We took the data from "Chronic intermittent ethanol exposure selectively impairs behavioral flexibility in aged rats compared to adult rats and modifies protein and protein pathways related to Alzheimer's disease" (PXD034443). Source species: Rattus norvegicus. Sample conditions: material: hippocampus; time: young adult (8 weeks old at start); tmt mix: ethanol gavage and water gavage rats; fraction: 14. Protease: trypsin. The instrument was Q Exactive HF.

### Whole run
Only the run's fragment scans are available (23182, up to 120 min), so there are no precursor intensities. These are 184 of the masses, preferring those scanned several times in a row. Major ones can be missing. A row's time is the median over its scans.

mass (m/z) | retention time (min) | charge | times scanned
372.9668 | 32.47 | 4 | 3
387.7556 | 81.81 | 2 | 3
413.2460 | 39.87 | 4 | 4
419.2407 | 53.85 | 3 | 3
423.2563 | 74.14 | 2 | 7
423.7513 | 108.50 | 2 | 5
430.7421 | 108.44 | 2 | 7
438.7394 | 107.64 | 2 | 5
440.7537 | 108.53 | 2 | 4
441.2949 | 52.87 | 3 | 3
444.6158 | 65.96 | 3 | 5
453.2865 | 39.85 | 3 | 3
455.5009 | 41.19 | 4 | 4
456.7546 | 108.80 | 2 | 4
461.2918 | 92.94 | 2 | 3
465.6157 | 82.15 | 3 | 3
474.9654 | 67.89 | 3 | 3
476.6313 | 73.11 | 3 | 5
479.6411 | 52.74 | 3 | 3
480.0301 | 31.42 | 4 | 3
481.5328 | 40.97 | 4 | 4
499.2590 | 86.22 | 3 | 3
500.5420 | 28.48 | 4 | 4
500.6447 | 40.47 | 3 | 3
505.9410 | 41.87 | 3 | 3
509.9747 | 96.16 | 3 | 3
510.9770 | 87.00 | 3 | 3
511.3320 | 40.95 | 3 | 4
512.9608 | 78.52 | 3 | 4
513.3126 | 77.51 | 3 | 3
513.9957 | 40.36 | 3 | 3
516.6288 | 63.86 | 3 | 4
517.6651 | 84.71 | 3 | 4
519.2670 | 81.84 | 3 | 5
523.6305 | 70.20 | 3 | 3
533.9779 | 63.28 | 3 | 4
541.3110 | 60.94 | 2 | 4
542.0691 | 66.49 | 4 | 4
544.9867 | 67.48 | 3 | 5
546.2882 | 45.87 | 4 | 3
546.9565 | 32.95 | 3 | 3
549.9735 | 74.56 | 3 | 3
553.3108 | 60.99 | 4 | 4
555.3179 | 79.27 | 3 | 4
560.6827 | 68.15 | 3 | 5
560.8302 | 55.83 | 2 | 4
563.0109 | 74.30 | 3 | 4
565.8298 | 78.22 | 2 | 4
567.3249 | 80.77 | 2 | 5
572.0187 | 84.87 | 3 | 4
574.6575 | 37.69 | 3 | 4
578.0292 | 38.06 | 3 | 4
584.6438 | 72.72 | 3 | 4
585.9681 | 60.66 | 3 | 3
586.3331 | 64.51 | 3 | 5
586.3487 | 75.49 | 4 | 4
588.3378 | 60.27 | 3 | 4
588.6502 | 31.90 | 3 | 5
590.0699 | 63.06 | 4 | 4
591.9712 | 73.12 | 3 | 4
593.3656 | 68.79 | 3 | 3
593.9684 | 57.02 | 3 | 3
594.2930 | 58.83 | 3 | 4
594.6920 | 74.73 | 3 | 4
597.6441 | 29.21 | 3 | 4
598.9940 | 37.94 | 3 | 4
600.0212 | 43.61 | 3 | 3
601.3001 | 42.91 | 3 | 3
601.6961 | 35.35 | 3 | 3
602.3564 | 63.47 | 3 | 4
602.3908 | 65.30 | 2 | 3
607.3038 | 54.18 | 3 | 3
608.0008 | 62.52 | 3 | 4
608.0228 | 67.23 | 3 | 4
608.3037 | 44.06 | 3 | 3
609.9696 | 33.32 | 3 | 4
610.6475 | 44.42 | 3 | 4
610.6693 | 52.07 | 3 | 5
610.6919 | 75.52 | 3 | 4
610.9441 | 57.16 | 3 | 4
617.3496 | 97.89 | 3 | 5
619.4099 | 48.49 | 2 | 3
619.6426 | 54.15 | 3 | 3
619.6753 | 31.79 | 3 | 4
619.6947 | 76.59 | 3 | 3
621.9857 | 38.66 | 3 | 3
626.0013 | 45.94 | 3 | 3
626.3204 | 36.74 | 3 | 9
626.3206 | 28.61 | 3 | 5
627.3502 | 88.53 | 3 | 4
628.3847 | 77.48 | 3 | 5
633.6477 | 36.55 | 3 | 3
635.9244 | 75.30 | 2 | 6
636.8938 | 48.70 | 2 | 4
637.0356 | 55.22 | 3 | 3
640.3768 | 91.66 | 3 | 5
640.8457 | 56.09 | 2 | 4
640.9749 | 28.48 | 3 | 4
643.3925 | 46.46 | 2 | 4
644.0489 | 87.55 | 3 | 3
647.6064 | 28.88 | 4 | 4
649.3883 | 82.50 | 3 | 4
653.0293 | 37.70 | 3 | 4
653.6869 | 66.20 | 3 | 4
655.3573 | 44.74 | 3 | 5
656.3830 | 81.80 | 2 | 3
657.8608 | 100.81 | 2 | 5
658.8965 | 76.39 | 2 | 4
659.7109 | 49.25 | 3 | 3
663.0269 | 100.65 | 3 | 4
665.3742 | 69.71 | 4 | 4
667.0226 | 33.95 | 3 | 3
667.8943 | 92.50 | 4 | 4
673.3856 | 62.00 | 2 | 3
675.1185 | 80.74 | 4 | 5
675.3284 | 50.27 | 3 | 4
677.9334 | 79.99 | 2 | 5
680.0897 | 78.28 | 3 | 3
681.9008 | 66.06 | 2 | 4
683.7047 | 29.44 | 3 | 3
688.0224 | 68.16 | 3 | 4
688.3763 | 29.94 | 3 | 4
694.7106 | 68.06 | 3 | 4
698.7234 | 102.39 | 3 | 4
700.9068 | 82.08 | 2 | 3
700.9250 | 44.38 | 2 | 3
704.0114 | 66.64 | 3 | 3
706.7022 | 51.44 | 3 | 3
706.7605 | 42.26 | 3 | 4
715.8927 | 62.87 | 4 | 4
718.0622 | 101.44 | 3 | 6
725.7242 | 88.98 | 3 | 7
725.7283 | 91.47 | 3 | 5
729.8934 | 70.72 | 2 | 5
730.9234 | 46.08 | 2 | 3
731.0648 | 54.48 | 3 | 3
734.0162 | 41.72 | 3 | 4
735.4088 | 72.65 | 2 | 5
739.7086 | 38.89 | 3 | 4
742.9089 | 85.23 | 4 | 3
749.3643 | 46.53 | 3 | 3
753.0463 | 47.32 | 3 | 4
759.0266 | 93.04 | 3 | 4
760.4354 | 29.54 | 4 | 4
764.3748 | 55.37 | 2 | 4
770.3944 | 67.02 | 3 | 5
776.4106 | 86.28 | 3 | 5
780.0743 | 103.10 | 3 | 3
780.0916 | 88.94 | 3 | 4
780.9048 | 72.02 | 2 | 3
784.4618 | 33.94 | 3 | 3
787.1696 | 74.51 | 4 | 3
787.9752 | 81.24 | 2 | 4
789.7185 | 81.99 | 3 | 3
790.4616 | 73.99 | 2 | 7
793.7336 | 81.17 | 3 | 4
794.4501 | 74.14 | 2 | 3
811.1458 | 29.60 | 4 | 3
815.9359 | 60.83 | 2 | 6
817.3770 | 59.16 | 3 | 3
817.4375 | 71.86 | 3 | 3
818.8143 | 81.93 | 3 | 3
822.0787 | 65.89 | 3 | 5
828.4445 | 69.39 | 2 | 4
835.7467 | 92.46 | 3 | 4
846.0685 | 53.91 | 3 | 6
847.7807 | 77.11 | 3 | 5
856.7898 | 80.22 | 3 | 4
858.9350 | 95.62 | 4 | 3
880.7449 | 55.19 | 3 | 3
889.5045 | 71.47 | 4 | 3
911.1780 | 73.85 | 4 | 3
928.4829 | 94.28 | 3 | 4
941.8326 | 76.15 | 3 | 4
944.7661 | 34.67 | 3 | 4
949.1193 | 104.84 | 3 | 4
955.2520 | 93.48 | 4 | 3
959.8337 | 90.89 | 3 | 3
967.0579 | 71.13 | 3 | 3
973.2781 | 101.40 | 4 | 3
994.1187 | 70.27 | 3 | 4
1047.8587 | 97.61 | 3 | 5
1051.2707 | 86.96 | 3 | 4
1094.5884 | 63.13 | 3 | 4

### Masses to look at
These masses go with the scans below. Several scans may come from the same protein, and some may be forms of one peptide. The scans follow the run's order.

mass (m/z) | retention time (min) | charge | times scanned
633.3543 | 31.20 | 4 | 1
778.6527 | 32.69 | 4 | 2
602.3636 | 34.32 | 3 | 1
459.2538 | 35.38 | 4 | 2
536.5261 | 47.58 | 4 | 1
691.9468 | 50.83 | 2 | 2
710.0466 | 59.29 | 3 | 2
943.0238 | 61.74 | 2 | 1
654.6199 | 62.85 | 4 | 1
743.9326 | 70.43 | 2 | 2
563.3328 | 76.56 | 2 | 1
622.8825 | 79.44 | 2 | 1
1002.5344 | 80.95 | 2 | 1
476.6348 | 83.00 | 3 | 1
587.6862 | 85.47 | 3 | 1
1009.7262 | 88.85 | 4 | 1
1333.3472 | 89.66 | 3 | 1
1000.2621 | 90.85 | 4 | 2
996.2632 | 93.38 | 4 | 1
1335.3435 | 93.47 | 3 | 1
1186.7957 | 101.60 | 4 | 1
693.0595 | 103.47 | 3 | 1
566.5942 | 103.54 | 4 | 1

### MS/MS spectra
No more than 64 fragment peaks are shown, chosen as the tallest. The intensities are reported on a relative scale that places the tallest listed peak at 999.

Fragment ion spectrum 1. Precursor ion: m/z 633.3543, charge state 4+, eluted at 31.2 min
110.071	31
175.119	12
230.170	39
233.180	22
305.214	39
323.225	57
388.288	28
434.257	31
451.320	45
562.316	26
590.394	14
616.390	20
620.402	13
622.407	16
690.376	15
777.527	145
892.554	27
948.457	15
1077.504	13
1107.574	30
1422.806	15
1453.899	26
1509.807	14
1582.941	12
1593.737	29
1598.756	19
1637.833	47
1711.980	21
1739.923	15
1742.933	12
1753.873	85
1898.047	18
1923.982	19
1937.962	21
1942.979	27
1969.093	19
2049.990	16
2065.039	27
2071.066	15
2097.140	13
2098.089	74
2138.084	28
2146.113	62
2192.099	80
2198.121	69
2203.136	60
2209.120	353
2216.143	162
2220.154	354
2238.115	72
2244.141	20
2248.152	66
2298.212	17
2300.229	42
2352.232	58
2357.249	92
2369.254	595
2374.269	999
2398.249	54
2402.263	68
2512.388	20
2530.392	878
Fragment ions:
  451.320 y1 +K(tmtpro)
  777.527 y4 +AVR
  892.554 y5 +D
  1453.899 y7 +K(tmtpro)E
  1582.941 y8 +E
  1711.980 y9 +E
  1898.047 y11 +GE
  1969.093 y12 +A
  2097.140 y13 +Q
  434.257 b1 +(tmtpro)-E
  562.316 b2 +Q
  690.376 b4 +AG
  948.457 b6 +EE
  1077.504 b7 +E
  1509.807 b8 +K(tmtpro)
  1753.873 b10 +ED
  1923.982 b12 +AV
  590.394 y2-NH3
  2530.392 prec
  305.214 intact tag
Matches:
- (tmtpro)-EQAGEEEK(tmtpro)EDAVRK(tmtpro): strong

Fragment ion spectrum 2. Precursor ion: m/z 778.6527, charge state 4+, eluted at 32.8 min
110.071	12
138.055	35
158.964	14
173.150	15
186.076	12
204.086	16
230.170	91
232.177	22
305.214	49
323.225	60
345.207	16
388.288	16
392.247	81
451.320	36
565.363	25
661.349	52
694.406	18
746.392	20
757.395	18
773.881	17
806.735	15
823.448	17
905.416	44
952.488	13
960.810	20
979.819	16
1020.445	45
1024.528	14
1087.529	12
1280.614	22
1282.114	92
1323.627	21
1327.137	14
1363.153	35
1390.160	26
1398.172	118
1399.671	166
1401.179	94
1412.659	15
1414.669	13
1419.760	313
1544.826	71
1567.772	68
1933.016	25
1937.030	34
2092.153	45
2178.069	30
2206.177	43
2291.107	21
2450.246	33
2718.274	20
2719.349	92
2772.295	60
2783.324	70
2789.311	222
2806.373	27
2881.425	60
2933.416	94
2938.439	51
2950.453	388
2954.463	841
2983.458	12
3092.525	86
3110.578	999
Fragment ions:
  451.320 y1 +K(tmtpro)
  565.363 y2 +N
  694.406 y3 +E
  823.448 y4 +E
  952.488 y5 +E
  1544.826 y7 +C(cam)K(tmtpro)
  2092.153 y9 +K(tmtpro)D
  392.247 b1 +(tmtpro)-S
  661.349 b4 +PGD
  905.416 b6 +ED
  1020.445 b7 +D
  1567.772 b9 +K(tmtpro)D
  806.735 b13^3
  305.214 intact tag
Matches:
- (tmtpro)-SPGDEDDK(tmtpro)DC(cam)K(tmtpro)EEENK(tmtpro): strong

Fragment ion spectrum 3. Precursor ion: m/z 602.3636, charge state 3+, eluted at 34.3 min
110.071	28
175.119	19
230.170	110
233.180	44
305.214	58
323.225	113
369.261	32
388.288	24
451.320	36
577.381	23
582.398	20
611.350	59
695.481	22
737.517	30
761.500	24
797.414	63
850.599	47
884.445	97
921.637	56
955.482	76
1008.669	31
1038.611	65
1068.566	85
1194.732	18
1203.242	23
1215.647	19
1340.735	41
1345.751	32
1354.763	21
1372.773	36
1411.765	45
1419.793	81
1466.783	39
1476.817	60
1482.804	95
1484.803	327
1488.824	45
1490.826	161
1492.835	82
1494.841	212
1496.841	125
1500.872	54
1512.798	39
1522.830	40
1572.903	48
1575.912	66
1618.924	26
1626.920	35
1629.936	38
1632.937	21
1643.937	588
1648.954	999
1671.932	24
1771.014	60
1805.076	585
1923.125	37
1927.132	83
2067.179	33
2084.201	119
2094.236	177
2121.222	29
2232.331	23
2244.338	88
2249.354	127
Fragment ions:
  451.320 y1 +K(tmtpro)
  611.350 y2 +C(cam)
  797.414 y4 +GE
  884.445 y5 +S
  955.482 y6 +A
  1068.566 y7 +L
  737.517 b1 +(tmtpro)-K(tmtpro)
  369.261 b1^2
  850.599 b2 +L
  921.637 b3 +A
  1008.669 b4 +S
  1194.732 b6 +GE
  1354.763 b7 +C(cam)
  1805.076 prec
  305.214 intact tag
Matches:
- (tmtpro)-K(tmtpro)LASGEC(cam)K(tmtpro): strong

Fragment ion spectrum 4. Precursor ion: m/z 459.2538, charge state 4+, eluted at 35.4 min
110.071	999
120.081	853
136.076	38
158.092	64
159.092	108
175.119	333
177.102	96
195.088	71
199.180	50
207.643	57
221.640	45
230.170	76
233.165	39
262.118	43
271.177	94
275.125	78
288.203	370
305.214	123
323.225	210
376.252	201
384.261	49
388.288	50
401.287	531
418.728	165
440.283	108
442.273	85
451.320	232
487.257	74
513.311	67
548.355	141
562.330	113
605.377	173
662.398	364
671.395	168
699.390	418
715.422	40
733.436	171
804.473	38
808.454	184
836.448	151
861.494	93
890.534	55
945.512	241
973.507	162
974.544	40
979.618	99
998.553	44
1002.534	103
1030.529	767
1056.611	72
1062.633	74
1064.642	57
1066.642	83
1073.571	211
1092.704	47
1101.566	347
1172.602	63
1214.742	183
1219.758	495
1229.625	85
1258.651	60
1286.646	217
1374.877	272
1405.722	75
Fragment ions:
  175.119 y1 +R
  288.203 y2 +L
  401.287 y3 +L
  548.355 y4 +F
  605.377 y5 +G
  662.398 y6 +G
  733.436 y7 +A
  804.473 y8 +A
  861.494 y9 +G
  998.553 y10 +H
  376.252 b1 +(tmtpro)-A
  562.330 b2 +W
  699.390 b3 +H
  836.448 b4 +H
  418.728 b4^2
  973.507 b5 +H
  487.257 b5^2
  1030.529 b6 +G
  1101.566 b7 +A
  1172.602 b8 +A
  1229.625 b9 +G
  1286.646 b10 +G
  158.092 y1-NH3
  271.177 y2-NH3
  384.261 y3-NH3
  671.395 a3
  808.454 a4
  945.512 a5
  1002.534 a6
  1073.571 a7
  1258.651 a10
  195.088 internal-HG
  262.118 internal-GGF
  275.125 internal-HH
  110.071 imm(H)
  120.081 imm(F)
  159.092 imm(W)
  305.214 intact tag
Matches:
- (tmtpro)-AWHHHGAAGGFLLR: very strong

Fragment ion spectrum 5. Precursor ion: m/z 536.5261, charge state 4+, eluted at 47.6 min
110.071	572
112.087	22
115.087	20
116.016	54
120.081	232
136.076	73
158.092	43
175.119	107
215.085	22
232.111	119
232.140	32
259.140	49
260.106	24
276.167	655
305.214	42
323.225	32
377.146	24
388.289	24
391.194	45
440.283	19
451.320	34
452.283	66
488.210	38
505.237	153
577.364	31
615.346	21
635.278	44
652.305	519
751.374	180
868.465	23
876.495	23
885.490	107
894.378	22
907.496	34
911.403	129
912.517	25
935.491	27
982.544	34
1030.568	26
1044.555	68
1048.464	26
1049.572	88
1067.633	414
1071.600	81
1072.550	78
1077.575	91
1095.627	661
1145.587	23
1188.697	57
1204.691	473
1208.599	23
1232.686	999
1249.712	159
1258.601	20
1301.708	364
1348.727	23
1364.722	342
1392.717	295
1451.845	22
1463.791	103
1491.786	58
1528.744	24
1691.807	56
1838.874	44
Fragment ions:
  175.119 y1 +R
  276.167 y2 +T
  391.194 y3 +D
  505.237 y4 +N
  652.305 y5 +F
  751.374 y6 +V
  911.403 y7 +C(cam)
  1048.464 y8 +H
  1258.601 y10 +PL
  1528.744 y12 +NR
  1691.807 y13 +Y
  452.283 b1 +(tmtpro)-F
  615.346 b2 +Y
  885.490 b4 +NR
  982.544 b5 +P
  1095.627 b6 +L
  1232.686 b7 +H
  1392.717 b8 +C(cam)
  1491.786 b9 +V
  158.092 y1-NH3
  259.140 y2-NH3
  488.210 y4-NH3
  635.278 y5-NH3
  894.378 y7-NH3
  868.465 b4-NH3
  1067.633 a6
  1204.691 a7
  1364.722 a8
  1463.791 a9
  232.111 internal-C(cam)V-CO
  260.106 internal-C(cam)V
  377.146 internal-FND
  110.071 imm(H)
  112.087 imm(R-NH3)
  120.081 imm(F)
  136.076 imm(Y)
  305.214 intact tag
Matches:
- (tmtpro)-FYNRPLHC(cam)VFNDTR: very strong

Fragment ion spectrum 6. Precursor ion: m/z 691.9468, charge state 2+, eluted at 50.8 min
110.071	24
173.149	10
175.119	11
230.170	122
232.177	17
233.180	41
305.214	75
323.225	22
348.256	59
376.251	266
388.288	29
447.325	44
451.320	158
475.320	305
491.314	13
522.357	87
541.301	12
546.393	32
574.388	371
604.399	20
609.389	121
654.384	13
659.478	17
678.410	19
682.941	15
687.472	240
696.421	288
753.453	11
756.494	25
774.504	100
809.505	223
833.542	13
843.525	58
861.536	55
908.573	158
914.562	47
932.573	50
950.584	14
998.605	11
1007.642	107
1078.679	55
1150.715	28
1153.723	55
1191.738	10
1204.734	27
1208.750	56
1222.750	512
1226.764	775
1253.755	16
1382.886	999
Fragment ions:
  451.320 y1 +K(tmtpro)
  522.357 y2 +A
  609.389 y3 +S
  696.421 y4 +S
  809.505 y5 +I
  908.573 y6 +V
  1007.642 y7 +V
  376.251 b1 +(tmtpro)-A
  475.320 b2 +V
  574.388 b3 +V
  687.472 b4 +I
  774.504 b5 +S
  861.536 b6 +S
  932.573 b7 +A
  678.410 y4-H2O
  756.494 b5-H2O
  843.525 b6-H2O
  914.562 b7-H2O
  348.256 a1
  447.325 a2
  546.393 a3
  659.478 a4
  833.542 a6
  682.941 prec-H2O^2
  1382.886 prec
  305.214 intact tag
Matches:
- (tmtpro)-AVVISSAK(tmtpro): very strong

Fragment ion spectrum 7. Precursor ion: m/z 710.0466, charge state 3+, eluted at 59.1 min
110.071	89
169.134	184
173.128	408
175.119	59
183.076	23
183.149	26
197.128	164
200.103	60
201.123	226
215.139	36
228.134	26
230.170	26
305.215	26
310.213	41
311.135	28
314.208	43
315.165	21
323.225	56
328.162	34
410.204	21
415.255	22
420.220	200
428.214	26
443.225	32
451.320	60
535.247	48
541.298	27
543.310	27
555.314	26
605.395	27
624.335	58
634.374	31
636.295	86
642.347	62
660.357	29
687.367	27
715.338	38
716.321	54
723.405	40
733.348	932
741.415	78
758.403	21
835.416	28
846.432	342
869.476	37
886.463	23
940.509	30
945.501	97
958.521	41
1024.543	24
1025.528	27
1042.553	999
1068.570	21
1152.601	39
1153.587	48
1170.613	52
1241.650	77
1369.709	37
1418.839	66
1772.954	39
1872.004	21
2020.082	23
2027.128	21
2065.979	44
Fragment ions:
  175.119 y1 +R
  420.220 y4 +SAS
  535.247 y5 +D
  636.295 y6 +T
  733.348 y7 +P
  846.432 y8 +L
  945.501 y9 +V
  1042.553 y10 +P
  1170.613 y11 +Q
  1241.650 y12 +A
  1369.709 y13 +Q
  201.123 b2 +TV
  314.208 b3 +L
  415.255 b4 +T
  660.357 b7 +GTS
  958.521 b10 +VQA
  715.338 y7-H2O
  716.321 y7-NH3
  1024.543 y10-H2O
  1025.528 y10-NH3
  1152.601 y11-H2O
  1153.587 y11-NH3
  555.314 b6-H2O
  642.347 b7-H2O
  741.415 b8-H2O
  869.476 b9-H2O
  940.509 b10-H2O
  1068.570 b11-H2O
  173.128 a2
  169.134 internal-PV-CO
  197.128 internal-PV
  200.103 internal-QA
  215.139 internal-LT
  228.134 internal-VQ
  310.213 internal-PVL
  315.165 internal-SVQ
  328.162 internal-QAQ
Matches:
- TVLTGTSVQAQPVLPTDSASR: very strong

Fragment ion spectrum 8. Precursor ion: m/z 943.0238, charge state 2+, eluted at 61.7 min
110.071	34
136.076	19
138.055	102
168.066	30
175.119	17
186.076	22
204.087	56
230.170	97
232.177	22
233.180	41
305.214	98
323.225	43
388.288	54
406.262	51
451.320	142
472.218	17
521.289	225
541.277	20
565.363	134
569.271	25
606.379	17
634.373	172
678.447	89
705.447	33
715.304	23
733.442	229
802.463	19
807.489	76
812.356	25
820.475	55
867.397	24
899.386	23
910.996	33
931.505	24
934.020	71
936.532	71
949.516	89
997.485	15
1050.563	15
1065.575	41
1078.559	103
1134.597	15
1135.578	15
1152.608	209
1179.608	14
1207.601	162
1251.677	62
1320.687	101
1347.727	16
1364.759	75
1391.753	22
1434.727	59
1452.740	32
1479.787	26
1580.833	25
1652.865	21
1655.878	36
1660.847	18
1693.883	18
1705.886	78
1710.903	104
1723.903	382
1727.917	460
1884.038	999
Fragment ions:
  451.320 y1 +K(tmtpro)
  565.363 y2 +N
  678.447 y3 +L
  807.489 y4 +E
  936.532 y5 +E
  1065.575 y6 +E
  1152.608 y7 +S
  1251.677 y8 +V
  1364.759 y9 +L
  1479.787 y10 +D
  406.262 b1 +(tmtpro)-T
  521.289 b2 +D
  634.373 b3 +L
  733.442 b4 +V
  820.475 b5 +S
  949.516 b6 +E
  1078.559 b7 +E
  1207.601 b8 +E
  1320.687 b9 +L
  1434.727 b10 +N
  1134.597 y7-H2O
  1135.578 y7-NH3
  1347.727 y9-NH3
  802.463 b5-H2O
  931.505 b6-H2O
  606.379 a3
  705.447 a4
  1050.563 a7
  1179.608 a8
  934.020 prec-H2O^2
  305.214 intact tag
Matches:
- (tmtpro)-TDLVSEEELNK(tmtpro): very strong

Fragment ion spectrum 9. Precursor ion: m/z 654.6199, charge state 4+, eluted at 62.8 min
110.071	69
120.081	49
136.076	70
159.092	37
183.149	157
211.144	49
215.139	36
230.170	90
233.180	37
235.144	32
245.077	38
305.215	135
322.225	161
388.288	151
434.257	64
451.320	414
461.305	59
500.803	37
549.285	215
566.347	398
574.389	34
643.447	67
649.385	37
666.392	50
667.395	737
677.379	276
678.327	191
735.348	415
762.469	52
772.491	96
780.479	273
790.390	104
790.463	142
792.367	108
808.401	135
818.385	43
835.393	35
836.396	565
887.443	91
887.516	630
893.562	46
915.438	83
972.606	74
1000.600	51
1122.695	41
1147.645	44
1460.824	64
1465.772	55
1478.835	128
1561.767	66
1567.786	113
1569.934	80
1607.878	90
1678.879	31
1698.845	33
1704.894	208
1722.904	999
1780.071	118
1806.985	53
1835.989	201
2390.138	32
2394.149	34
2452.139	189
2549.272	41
Fragment ions:
  451.320 y1 +K(tmtpro)
  566.347 y2 +D
  667.395 y3 +T
  780.479 y4 +I
  893.562 y5 +I
  1569.934 y8 +K(tmtpro)ED
  1780.071 y10 +PI
  434.257 b1 +(tmtpro)-E
  549.285 b2 +D
  678.327 b3 +E
  735.348 b4 +G
  836.396 b5 +T
  1478.835 b8 +PIK(tmtpro)
  1607.878 b9 +E
  1722.904 b10 +D
  1835.989 b11 +I
  649.385 y3-H2O
  762.469 y4-H2O
  818.385 b5-H2O
  915.438 b6-H2O
  1460.824 b8-H2O
  1704.894 b10-H2O
  808.401 a5
  183.149 internal-PI-CO
  211.144 internal-PI
  215.139 internal-IT
  245.077 internal-DE
  643.447 internal-PIK(tmtpro)
  677.379 internal-K(tmtpro)ED
  772.491 internal-PIK(tmtpro)E
  790.463 internal-IK(tmtpro)ED
  887.516 internal-PIK(tmtpro)ED
  1000.600 internal-PIK(tmtpro)EDI
  305.215 intact tag
Matches:
- (tmtpro)-EDEGTPIK(tmtpro)EDIITDK(tmtpro): very strong

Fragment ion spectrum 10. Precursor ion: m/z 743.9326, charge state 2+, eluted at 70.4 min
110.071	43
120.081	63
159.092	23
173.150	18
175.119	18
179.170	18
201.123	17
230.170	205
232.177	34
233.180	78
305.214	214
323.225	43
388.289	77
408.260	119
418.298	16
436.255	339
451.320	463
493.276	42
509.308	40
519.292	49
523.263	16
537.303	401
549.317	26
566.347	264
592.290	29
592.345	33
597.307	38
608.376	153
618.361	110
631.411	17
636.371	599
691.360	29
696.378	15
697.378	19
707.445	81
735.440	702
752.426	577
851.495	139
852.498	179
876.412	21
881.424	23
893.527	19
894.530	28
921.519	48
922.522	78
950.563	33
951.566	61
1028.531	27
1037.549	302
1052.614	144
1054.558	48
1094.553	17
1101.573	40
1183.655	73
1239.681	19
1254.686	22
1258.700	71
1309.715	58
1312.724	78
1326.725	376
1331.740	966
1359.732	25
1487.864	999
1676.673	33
Fragment ions:
  451.320 y1 +K(tmtpro)
  566.347 y2 +D
  752.426 y3 +W
  851.495 y4 +V
  950.563 y5 +V
  436.255 b1 +(tmtpro)-M
  537.303 b2 +T
  636.371 b3 +V
  735.440 b4 +V
  921.519 b5 +W
  549.317 y2-NH3
  519.292 b2-H2O
  618.361 b3-H2O
  408.260 a1
  509.308 a2
  608.376 a3
  707.445 a4
  893.527 a5
  201.123 internal-TV
  159.092 imm(W)
  305.214 intact tag
Matches:
- (tmtpro)-MTVVWDK(tmtpro): very strong

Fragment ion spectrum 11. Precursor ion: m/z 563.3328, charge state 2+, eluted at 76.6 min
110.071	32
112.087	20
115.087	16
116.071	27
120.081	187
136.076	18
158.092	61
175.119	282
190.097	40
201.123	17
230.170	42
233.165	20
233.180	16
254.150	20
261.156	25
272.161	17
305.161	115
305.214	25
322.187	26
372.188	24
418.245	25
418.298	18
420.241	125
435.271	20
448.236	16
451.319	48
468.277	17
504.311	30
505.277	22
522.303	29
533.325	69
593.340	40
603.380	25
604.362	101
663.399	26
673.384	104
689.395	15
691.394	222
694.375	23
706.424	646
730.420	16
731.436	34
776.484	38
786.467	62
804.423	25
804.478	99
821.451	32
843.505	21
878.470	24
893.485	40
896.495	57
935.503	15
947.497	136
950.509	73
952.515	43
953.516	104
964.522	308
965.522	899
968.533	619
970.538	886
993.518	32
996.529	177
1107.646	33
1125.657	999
Fragment ions:
  175.119 y1 +R
  322.187 y2 +F
  435.271 y3 +L
  522.303 y4 +S
  593.340 y5 +A
  706.424 y6 +I
  420.241 b1 +(tmtpro)-D
  533.325 b2 +I
  604.362 b3 +A
  691.394 b4 +S
  804.478 b5 +L
  158.092 y1-NH3
  305.161 y2-NH3
  418.245 y3-NH3
  505.277 y4-NH3
  689.395 y6-NH3
  673.384 b4-H2O
  786.467 b5-H2O
  663.399 a4
  776.484 a5
  1125.657 prec
  254.150 internal-IAS-H2O
  272.161 internal-IAS
  112.087 imm(R-NH3)
  120.081 imm(F)
  305.214 intact tag
Matches:
- (tmtpro)-DIASLFR: very strong

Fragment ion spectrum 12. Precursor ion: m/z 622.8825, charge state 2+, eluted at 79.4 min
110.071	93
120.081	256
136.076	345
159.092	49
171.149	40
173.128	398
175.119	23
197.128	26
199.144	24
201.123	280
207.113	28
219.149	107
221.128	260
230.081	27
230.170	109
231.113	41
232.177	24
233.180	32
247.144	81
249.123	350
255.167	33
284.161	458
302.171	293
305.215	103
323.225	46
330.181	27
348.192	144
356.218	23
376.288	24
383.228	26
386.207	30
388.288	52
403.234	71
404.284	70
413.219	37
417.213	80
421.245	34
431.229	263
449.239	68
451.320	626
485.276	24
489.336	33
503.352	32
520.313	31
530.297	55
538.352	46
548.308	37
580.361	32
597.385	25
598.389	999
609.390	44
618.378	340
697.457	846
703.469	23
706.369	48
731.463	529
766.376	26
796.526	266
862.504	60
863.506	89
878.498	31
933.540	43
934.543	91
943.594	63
Fragment ions:
  451.320 y1 +K(tmtpro)
  598.389 y2 +F
  697.457 y3 +V
  796.526 y4 +V
  943.594 y5 +F
  201.123 b2 +SI
  302.171 b3 +T
  449.239 b4 +F
  548.308 b5 +V
  284.161 b3-H2O
  431.229 b4-H2O
  530.297 b5-H2O
  173.128 a2
  421.245 a4
  520.313 a5
  171.149 internal-VV-CO
  199.144 internal-VV
  219.149 internal-FV-CO
  221.128 internal-TF-CO
  231.113 internal-TF-H2O
  247.144 internal-FV
  249.123 internal-TF
  330.181 internal-TFV-H2O
  348.192 internal-TFV
  120.081 imm(F)
  305.215 intact tag
Matches:
- SITFVVFK(tmtpro): very strong

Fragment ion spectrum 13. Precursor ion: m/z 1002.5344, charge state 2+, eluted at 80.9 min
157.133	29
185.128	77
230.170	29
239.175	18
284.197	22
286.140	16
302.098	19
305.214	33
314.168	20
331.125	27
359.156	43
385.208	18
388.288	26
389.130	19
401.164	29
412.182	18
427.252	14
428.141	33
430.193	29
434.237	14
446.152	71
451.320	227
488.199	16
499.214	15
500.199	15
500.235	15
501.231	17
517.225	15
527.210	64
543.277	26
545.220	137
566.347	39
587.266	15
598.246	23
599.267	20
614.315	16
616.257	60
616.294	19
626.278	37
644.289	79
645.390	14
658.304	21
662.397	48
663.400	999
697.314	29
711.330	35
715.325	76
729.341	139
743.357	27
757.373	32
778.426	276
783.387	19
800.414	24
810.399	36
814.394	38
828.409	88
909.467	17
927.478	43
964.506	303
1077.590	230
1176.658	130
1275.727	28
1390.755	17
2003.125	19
Fragment ions:
  451.320 y1 +K(tmtpro)
  566.347 y2 +D
  663.400 y3 +P
  778.426 y4 +D
  964.506 y5 +W
  1077.590 y6 +I
  1176.658 y7 +V
  1275.727 y8 +V
  1390.755 y9 +D
  185.128 b2 +IA
  284.197 b3 +V
  543.277 b6 +GSD
  614.315 b7 +A
  729.341 b8 +D
  828.409 b9 +V
  927.478 b10 +V
  645.390 y3-H2O
  711.330 b8-H2O
  810.399 b9-H2O
  909.467 b10-H2O
  157.133 a2
  800.414 a9
  286.140 internal-ADV
  302.098 internal-DAD
  331.125 internal-GSDA
  359.156 internal-VGSD
  385.208 internal-ADVV
  389.130 internal-SDAD
  401.164 internal-DADV
  427.252 internal-DVVI
  305.214 intact tag
Matches:
- IAVGSDADVVIWDPDK(tmtpro): very strong

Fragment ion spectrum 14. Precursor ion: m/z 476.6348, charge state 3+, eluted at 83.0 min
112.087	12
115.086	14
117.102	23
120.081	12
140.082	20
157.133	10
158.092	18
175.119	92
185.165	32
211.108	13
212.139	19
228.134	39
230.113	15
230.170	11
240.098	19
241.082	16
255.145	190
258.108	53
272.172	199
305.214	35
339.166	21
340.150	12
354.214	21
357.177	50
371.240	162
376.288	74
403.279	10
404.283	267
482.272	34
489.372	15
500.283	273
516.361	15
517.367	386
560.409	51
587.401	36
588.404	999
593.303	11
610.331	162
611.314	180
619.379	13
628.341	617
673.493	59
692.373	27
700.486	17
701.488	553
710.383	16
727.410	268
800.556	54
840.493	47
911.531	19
Fragment ions:
  175.119 y1 +R
  272.172 y2 +P
  371.240 y3 +V
  500.283 y4 +E
  628.341 y5 +Q
  727.410 y6 +V
  840.493 y7 +L
  911.531 y8 +A
  404.283 b1 +(tmtpro)-V
  517.367 b2 +L
  588.404 b3 +A
  701.488 b4 +L
  800.556 b5 +V
  158.092 y1-NH3
  255.145 y2-NH3
  354.214 y3-NH3
  482.272 y4-H2O
  610.331 y5-H2O
  611.314 y5-NH3
  710.383 y6-NH3
  376.288 a1
  489.372 a2
  560.409 a3
  673.493 a4
  228.134 internal-VQ
  230.113 internal-QE-CO
  240.098 internal-QE-H2O
  258.108 internal-QE
  339.166 internal-VQE-H2O
  357.177 internal-VQE
  112.087 imm(R-NH3)
  305.214 intact tag
Matches:
- (tmtpro)-VLALVQEVPR: very strong

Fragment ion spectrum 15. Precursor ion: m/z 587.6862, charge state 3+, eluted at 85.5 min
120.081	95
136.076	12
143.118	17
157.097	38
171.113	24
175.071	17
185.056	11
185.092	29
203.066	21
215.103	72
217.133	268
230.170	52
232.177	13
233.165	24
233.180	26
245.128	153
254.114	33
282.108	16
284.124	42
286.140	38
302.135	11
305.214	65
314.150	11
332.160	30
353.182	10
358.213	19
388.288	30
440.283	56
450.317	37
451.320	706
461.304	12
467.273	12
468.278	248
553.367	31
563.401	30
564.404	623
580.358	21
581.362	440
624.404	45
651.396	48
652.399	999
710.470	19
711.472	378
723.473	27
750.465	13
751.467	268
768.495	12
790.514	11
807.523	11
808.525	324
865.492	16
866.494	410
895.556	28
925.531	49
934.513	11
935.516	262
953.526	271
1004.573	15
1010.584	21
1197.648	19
Fragment ions:
  451.320 y1 +K(tmtpro)
  564.404 y2 +L
  711.472 y3 +F
  808.525 y4 +P
  895.556 y5 +S
  1010.584 y6 +D
  468.278 b1 +(tmtpro)-Y
  581.362 b2 +L
  652.399 b3 +A
  751.467 b4 +V
  866.494 b5 +D
  953.526 b6 +S
  1197.648 b8 +PF
  790.514 y4-H2O
  935.516 b6-H2O
  440.283 a1
  553.367 a2
  624.404 a3
  723.473 a4
  925.531 a6
  143.118 internal-AV-CO
  157.097 internal-SP-CO
  171.113 internal-AV
  175.071 internal-DS-CO
  185.056 internal-DS-H2O
  185.092 internal-SP
  203.066 internal-DS
  215.103 internal-VD
  217.133 internal-PF-CO
  245.128 internal-PF
  284.124 internal-VDS-H2O
  286.140 internal-AVD
  302.135 internal-VDS
  314.150 internal-SPF-H2O
  332.160 internal-SPF
  358.213 internal-PFL
  120.081 imm(F)
  136.076 imm(Y)
  305.214 intact tag
Matches:
- (tmtpro)-YLAVDSPFLK(tmtpro): very strong

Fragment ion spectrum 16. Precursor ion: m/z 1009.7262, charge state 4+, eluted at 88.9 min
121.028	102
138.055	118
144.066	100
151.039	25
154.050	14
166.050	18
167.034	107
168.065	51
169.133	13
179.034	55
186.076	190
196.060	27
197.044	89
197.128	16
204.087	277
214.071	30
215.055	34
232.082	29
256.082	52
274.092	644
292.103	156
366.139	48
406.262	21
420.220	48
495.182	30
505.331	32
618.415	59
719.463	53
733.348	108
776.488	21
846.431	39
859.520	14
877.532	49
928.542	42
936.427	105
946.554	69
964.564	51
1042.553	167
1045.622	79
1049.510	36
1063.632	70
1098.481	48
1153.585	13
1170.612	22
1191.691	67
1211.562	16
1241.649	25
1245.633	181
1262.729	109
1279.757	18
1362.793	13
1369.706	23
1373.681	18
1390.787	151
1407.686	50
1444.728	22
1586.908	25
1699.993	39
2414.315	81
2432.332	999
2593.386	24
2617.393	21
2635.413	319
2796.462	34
Fragment ions:
  420.220 y4
  733.348 y7 +PTD
  846.431 y8 +L
  1042.553 y10 +PV
  1170.612 y11 +Q
  1241.649 y12 +A
  1369.706 y13 +Q
  406.262 b1 +(tmtpro)-T
  505.331 b2 +V
  618.415 b3 +L
  719.463 b4 +T
  776.488 b5 +G
  877.532 b6 +T
  964.564 b7 +S
  1063.632 b8 +V
  1191.691 b9 +Q
  1262.729 b10 +A
  1390.787 b11 +Q
  1586.908 b13 +PV
  1699.993 b14 +L
  1153.585 y11-NH3
  859.520 b6-H2O
  946.554 b7-H2O
  1045.622 b8-H2O
  1362.793 a11
  138.055 ox HexNAc fragment
  144.066 ox HexNAc fragment
  168.065 ox HexNAc-2H2O
  186.076 ox HexNAc-H2O
  204.087 ox HexNAc
  274.092 ox NeuAc-H2O
  292.103 ox NeuAc
  366.139 ox HexHexNAc
  2432.332 Y0
  2635.413 Y1
  169.133 internal-PV-CO
  197.128 internal-PV
Matches:
- (tmtpro)-TVLTGTSVQAQPVLPTDSASR plus O-linked sugar of composition HexNAc2Hex2NeuAc3 (+1603.551 Da), site not determined: strong

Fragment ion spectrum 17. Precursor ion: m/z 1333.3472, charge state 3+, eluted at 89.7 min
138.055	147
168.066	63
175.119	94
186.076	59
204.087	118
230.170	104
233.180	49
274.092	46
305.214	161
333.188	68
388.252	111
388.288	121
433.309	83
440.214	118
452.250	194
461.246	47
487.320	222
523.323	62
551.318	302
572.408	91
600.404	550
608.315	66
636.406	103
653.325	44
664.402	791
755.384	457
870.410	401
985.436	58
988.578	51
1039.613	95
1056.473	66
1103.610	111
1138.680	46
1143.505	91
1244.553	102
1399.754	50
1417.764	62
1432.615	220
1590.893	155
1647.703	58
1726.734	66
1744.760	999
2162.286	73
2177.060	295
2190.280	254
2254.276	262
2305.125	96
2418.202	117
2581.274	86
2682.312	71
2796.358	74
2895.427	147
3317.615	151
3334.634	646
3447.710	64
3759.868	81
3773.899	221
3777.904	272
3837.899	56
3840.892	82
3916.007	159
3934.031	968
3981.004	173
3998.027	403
Fragment ions:
  175.119 y1 +R
  333.188 y3 +GT
  461.246 y4 +Q
  608.315 y5 +F
  755.384 y6 +F
  870.410 y7 +D
  985.436 y8 +D
  1056.473 y9 +A
  1143.505 y10 +S
  1244.553 y11 +T
  1432.615 y13 +GM
  1647.703 y15 +SQ
  1744.760 y16 +P
  2177.060 y17 +K(tmtpro)
  2305.125 y18 +Q
  2418.202 y19 +L
  2581.274 y20 +Y
  2682.312 y21 +T
  2796.358 y22 +N
  2895.427 y23 +V
  3334.634 y28
  3447.710 y29 +I
  452.250 b1 +(tmtpro)-M(ox)
  551.318 b2 +V
  664.402 b3 +I
  988.578 b7
  1103.610 b8 +D
  1417.764 b11 +VNT
  2254.276 b15
  1726.734 y16-H2O
  3317.615 y28-NH3
  487.320 b2-CH4SO
  600.404 b3-CH4SO
  1039.613 b8-CH4SO
  1138.680 b9-CH4SO
  1399.754 b11-H2O
  2190.280 b15-CH4SO
  523.323 a2
  636.406 a3
  3998.027 prec
  440.214 internal-PGGID
  305.214 intact tag
Matches:
- (tmtpro)-M(ox)VIPGGIDVNTYLQK(tmtpro)PSQGMTSADDFFQGTR: very strong

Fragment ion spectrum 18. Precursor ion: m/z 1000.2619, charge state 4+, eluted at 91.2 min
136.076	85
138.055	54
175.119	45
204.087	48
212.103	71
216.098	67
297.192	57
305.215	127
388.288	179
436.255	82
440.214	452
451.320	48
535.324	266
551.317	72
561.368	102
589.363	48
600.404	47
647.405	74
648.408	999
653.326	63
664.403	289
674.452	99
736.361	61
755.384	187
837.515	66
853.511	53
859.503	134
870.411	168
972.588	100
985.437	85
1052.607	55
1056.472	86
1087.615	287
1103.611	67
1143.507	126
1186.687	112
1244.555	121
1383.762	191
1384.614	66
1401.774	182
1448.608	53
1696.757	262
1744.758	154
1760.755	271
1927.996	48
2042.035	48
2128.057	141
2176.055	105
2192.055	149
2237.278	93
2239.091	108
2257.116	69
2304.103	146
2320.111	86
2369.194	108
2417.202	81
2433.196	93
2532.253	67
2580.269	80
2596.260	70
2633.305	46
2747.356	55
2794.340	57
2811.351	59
Same neutral mass as scan 17, at another charge, but 2 min later. A modification may sit on another residue here, which would move the fragments between the two sites. Shared peaks include scan 17's y1, y6, y7, y8, y9, y10 and y11.
Fragment ions:
  175.119 y1 +R
  755.384 y6
  870.411 y7 +D
  985.437 y8 +D
  1056.472 y9 +A
  1143.507 y10 +S
  1244.555 y11 +T
  1448.608 y13 +GM(ox)
  1760.755 y16 +PSQ
  436.255 b1 +(tmtpro)-M
  535.324 b2 +V
  648.408 b3 +I
  859.503 b6 +PGG
  972.588 b7 +I
  1087.615 b8 +D
  1186.687 b9 +V
  1401.774 b11 +NT
  1384.614 y13-CH4SO
  1696.757 y16-CH4SO
  2257.116 y18-CH4SO
  2304.103 y18-NH3
  2794.340 y22-H2O
  1383.762 b11-H2O
  212.103 internal-PGG
  216.098 internal-NT
  440.214 internal-PGGID
  561.368 internal-QK(tmtpro)
  674.452 internal-LQK(tmtpro)
  837.515 internal-YLQK(tmtpro)
  136.076 imm(Y)
  305.215 intact tag
Matches:
- (tmtpro)-MVIPGGIDVNTYLQK(tmtpro)PSQGM(ox)TSADDFFQGTR: very strong

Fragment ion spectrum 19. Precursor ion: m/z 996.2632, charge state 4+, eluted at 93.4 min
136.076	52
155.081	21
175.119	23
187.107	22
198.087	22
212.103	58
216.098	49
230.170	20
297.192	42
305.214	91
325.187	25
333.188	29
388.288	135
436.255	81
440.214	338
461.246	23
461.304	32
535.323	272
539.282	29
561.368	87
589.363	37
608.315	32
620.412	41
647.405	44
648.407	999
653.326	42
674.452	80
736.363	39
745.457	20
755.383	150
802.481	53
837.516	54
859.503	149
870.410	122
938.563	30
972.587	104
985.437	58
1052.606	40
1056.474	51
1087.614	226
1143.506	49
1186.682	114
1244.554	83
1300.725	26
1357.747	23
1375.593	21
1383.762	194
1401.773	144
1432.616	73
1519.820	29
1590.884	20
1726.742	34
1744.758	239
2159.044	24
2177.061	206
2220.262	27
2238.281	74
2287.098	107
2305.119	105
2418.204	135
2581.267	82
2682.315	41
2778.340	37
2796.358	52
Relative to scan 18, this peptide measures about 15.99 Da lighter. The peaks in common include scan 18's b11, y1, y6, y7, y8, y9, y10 and y11. Moved by the same mass: scan 18's y13 to 1432.616, y16 to 1744.758.
Fragment ions:
  175.119 y1 +R
  333.188 y3 +GT
  461.246 y4 +Q
  608.315 y5 +F
  755.383 y6 +F
  870.410 y7 +D
  985.437 y8 +D
  1056.474 y9 +A
  1143.506 y10 +S
  1244.554 y11 +T
  1375.593 y12 +M
  1432.616 y13 +G
  1744.758 y16 +PSQ
  2177.061 y17 +K(tmtpro)
  2305.119 y18 +Q
  2418.204 y19 +L
  2581.267 y20 +Y
  2682.315 y21 +T
  2796.358 y22 +N
  436.255 b1 +(tmtpro)-M
  535.323 b2 +V
  648.407 b3 +I
  745.457 b4 +P
  802.481 b5 +G
  859.503 b6 +G
  972.587 b7 +I
  1087.614 b8 +D
  1186.682 b9 +V
  1300.725 b10 +N
  1401.773 b11 +T
  2238.281 b15
  1726.742 y16-H2O
  2159.044 y17-H2O
  2287.098 y18-H2O
  2778.340 y22-H2O
  1383.762 b11-H2O
  2220.262 b15-H2O
  620.412 a3
  155.081 internal-PG
  198.087 internal-NT-H2O
  212.103 internal-PGG
  216.098 internal-NT
  325.187 internal-IPGG
  440.214 internal-PGGID
  539.282 internal-PGGIDV
  561.368 internal-QK(tmtpro)
  674.452 internal-LQK(tmtpro)
  837.516 internal-YLQK(tmtpro)
  136.076 imm(Y)
  305.214 intact tag
Matches:
- (tmtpro)-MVIPGGIDVNTYLQK(tmtpro)PSQGMTSADDFFQGTR: very strong

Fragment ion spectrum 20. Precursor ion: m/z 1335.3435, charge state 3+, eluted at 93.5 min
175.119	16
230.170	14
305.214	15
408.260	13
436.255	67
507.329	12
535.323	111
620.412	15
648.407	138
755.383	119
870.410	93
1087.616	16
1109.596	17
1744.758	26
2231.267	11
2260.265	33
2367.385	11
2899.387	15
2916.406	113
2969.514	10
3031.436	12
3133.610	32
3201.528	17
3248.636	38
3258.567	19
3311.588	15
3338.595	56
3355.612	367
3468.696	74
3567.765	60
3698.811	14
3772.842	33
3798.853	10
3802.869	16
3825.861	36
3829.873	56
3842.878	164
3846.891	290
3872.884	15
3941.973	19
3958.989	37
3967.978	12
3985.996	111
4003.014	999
Fragment ions:
  175.119 y1 +R
  755.383 y6
  870.410 y7 +D
  1744.758 y16
  436.255 b1 +(tmtpro)-M
  535.323 b2 +V
  648.407 b3 +I
  1109.596 b8
  2260.265 b15
  3829.873 b30
  3338.595 y28-H2O
  408.260 a1
  507.329 a2
  620.412 a3
  305.214 intact tag
Matches:
- (tmtpro)-MVIPGGIDVNTYLQK(tmtpro)PSQGMTSADDFFQGTR and a sodium ion in place of a proton (+21.982 Da), position not fixed by the fragments: weak

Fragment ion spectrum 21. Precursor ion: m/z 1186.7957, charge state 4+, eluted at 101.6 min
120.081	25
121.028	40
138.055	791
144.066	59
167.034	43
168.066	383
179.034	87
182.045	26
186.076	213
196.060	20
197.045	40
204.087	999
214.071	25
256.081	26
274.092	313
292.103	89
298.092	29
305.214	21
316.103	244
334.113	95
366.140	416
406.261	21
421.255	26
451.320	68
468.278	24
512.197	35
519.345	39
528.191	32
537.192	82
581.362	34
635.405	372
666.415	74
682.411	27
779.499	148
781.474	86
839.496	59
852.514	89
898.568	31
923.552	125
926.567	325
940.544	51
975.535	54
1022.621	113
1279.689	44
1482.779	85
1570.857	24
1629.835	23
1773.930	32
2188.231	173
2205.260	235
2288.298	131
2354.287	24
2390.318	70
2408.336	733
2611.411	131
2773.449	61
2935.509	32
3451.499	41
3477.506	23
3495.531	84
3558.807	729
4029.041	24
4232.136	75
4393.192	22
Fragment ions:
  451.320 y1 +K(tmtpro)
  635.405 y3 +PS
  839.496 y5 +GF
  940.544 y6 +T
  1279.689 y9 +PNQ
  406.261 b1 +(tmtpro)-T
  519.345 b2 +L
  666.415 b3 +F
  779.499 b4 +L
  926.567 b5 +F
  1570.857 b11
  898.568 a5
  138.055 ox HexNAc fragment
  144.066 ox HexNAc fragment
  168.066 ox HexNAc-2H2O
  186.076 ox HexNAc-H2O
  204.087 ox HexNAc
  274.092 ox NeuAc-H2O
  292.103 ox NeuAc
  366.140 ox HexHexNAc
  512.197 ox HexHexNAcFuc
  528.191 ox Hex2HexNAc
  2205.260 Y0
  2408.336 Y1
  2611.411 Y2
  2773.449 Y3
  2935.509 Y4
  120.081 imm(F)
  305.214 intact tag
Matches:
- (tmtpro)-TLFLFPNQTGFPSK(tmtpro) plus an N-glycan near 2538 Da; its composition is open, taking the precursor as the M+1 isotope peak: strong

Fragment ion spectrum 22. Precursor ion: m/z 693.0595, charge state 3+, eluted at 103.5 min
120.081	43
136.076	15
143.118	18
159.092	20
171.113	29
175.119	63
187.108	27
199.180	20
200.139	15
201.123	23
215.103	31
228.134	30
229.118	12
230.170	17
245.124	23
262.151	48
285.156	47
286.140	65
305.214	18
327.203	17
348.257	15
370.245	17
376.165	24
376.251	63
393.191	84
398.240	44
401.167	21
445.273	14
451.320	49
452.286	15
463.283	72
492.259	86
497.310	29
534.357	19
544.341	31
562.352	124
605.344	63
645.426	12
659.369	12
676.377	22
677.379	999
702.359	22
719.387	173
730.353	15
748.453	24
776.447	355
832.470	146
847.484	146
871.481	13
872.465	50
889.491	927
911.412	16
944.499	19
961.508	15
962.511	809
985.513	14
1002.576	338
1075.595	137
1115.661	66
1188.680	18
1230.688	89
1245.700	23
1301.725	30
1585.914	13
Fragment ions:
  175.119 y1 +R
  262.151 y2 +S
  393.191 y3 +M
  492.259 y4 +V
  605.344 y5 +L
  719.387 y6 +N
  832.470 y7 +L
  889.491 y8 +G
  1002.576 y9 +I
  1115.661 y10 +L
  1230.688 y11 +D
  1301.725 y12 +A
  376.251 b1 +(tmtpro)-A
  463.283 b2 +S
  562.352 b3 +V
  677.379 b4 +D
  776.447 b5 +V
  847.484 b6 +A
  962.511 b7 +D
  1075.595 b8 +L
  1188.680 b9 +I
  1245.700 b10 +G
  1585.914 b13 +LNL
  245.124 y2-NH3
  376.165 y3-NH3
  702.359 y6-NH3
  871.481 y8-H2O
  872.465 y8-NH3
  445.273 b2-H2O
  544.341 b3-H2O
  659.369 b4-H2O
  944.499 b7-H2O
  348.257 a1
  534.357 a3
  748.453 a5
  143.118 internal-VA-CO
  171.113 internal-VA
  187.108 internal-SV
  200.139 internal-LN-CO
  201.123 internal-DL-CO
  215.103 internal-VD
  228.134 internal-LN
  229.118 internal-DL
  285.156 internal-GLN
  286.140 internal-DVA
  327.203 internal-NLV
  398.240 internal-IGLN
  401.167 internal-DVAD
  305.214 intact tag
Matches:
- (tmtpro)-ASVDVADLIGLNLVMSR: very strong

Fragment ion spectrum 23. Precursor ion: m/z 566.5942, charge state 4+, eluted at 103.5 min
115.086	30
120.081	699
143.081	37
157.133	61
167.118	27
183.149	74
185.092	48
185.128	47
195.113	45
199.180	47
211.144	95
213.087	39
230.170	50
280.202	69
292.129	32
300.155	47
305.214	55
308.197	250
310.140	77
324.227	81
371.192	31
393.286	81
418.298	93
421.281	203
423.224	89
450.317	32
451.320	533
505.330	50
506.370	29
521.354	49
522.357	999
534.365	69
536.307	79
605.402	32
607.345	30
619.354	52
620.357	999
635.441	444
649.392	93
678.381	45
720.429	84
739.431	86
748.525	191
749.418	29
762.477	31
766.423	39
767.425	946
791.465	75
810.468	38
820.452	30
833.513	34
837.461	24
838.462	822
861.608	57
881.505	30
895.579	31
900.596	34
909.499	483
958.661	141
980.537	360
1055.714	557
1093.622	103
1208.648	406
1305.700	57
Fragment ions:
  451.320 y1 +K(tmtpro)
  522.357 y2 +A
  635.441 y3 +I
  748.525 y4 +L
  861.608 y5 +L
  958.661 y6 +P
  1055.714 y7 +P
  418.298 b1 +(tmtpro)-L
  505.330 b2 +S
  620.357 b3 +D
  767.425 b4 +F
  838.462 b5 +A
  909.499 b6 +A
  980.537 b7 +A
  1093.622 b8 +L
  1208.648 b9 +D
  1305.700 b10 +P
  749.418 b4-H2O
  820.452 b5-H2O
  739.431 a4
  810.468 a5
  881.505 a6
  115.086 internal-AA-CO
  143.081 internal-AA
  157.133 internal-AL-CO
  167.118 internal-PP-CO
  183.149 internal-PL-CO
  185.092 internal-DP-CO
  185.128 internal-AL
  195.113 internal-PP
  211.144 internal-PL
  213.087 internal-DP
  300.155 internal-ALD
  308.197 internal-PPL
  310.140 internal-DPP
  324.227 internal-PLL
  371.192 internal-AALD
  421.281 internal-PPLL
  423.224 internal-LDPP
  534.365 internal-PPLLI
  605.402 internal-PPLLIA
  120.081 imm(F)
  305.214 intact tag
Matches:
- (tmtpro)-LSDFAAALDPPLLIAK(tmtpro): very strong

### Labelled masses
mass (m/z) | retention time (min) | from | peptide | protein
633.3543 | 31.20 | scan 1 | (tmtpro)-EQAGEEEK(tmtpro)EDAVRK(tmtpro) | Scn2a
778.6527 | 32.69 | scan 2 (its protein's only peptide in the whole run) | (tmtpro)-SPGDEDDK(tmtpro)DC(cam)K(tmtpro)EEENK(tmtpro) | Hdgfl3 (rests on one peptide)
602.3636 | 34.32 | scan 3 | (tmtpro)-K(tmtpro)LASGEC(cam)K(tmtpro) | Adam22
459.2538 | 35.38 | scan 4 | (tmtpro)-AWHHHGAAGGFLLR | Cnnm1
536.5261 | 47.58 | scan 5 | (tmtpro)-FYNRPLHC(cam)VFNDTR | Cnnm1
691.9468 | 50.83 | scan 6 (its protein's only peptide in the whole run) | (tmtpro)-AVVISSAK(tmtpro) | Dgkh (rests on one peptide)
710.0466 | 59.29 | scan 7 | TVLTGTSVQAQPVLPTDSASR | Bcan
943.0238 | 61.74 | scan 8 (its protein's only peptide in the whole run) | (tmtpro)-TDLVSEEELNK(tmtpro) | Zng1 (rests on one peptide)
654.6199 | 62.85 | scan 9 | (tmtpro)-EDEGTPIK(tmtpro)EDIITDK(tmtpro) | Scn2a
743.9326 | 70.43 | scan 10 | (tmtpro)-MTVVWDK(tmtpro) | Crmp1
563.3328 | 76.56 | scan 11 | (tmtpro)-DIASLFR | Pik3r4
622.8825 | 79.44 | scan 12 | SITFVVFK(tmtpro) | Cpt1a
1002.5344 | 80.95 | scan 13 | IAVGSDADVVIWDPDK(tmtpro) | Crmp1
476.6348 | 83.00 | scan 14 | (tmtpro)-VLALVQEVPR | Pik3r4
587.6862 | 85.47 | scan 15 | (tmtpro)-YLAVDSPFLK(tmtpro) | Cpt1a
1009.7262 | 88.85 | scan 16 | (tmtpro)-TVLTGTSVQAQPVLPTDSASR, carrying O-linked sugar of composition HexNAc2Hex2NeuAc3 (+1603.551 Da) at an undetermined site | Bcan
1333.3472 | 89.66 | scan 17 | (tmtpro)-M(ox)VIPGGIDVNTYLQK(tmtpro)PSQGMTSADDFFQGTR | Crmp1
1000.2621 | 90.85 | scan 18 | (tmtpro)-MVIPGGIDVNTYLQK(tmtpro)PSQGM(ox)TSADDFFQGTR | Crmp1
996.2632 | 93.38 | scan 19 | (tmtpro)-MVIPGGIDVNTYLQK(tmtpro)PSQGMTSADDFFQGTR | Crmp1
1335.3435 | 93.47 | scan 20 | (tmtpro)-MVIPGGIDVNTYLQK(tmtpro)PSQGMTSADDFFQGTR with a sodium ion in place of a proton (+21.982 Da); the site is not settled (only a guess) | Crmp1, if the peptide is right
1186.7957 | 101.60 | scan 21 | (tmtpro)-TLFLFPNQTGFPSK(tmtpro), glycosylated (about 2538 Da of glycan, composition uncertain), taking the precursor as the M+1 isotope peak | Bcan
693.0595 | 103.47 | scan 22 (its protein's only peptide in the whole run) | (tmtpro)-ASVDVADLIGLNLVMSR | Tmem147 (rests on one peptide)
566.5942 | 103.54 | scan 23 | (tmtpro)-LSDFAAALDPPLLIAK(tmtpro) | Scn2a (or a close relative)

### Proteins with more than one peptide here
- Scans 1, 9 and 23: 3 peptides of Sodium channel protein type 2 subunit alpha (Scn2a, P04775). These scans cover residues 512-525, 1818-1833 and 1939-1953 of its 2005 residues. 1 of the peptides could also come from a close relative.
- Scans 4 and 5: 2 peptides of Metal transporter (Cnnm1, A0A8I6G7K3). These scans cover residues 193-206 and 501-514 of its 970 residues.
- Scans 7, 16 and 21: 2 peptides of Brevican core protein (Bcan, P55068). These scans cover residues 330-343 and 594-614 of its 883 residues.
- Scans 10, 13, 17, 18 and 19: 3 peptides of Dihydropyrimidinase-related protein 1 (Crmp1, Q62950). These scans cover residues 64-94, 362-368 and 401-416 of its 572 residues. Scan 20 may belong here too.
- Scans 11 and 14: 2 peptides of Phosphoinositide 3-kinase regulatory subunit 4 (Pik3r4, P0C0R5). These scans cover residues 444-453 and 737-743 of its 1358 residues.
- Scans 12 and 15: 2 peptides of Carnitine O-palmitoyltransferase 1, liver isoform (Cpt1a, P32198). These scans cover residues 456-463 and 666-675 of its 773 residues.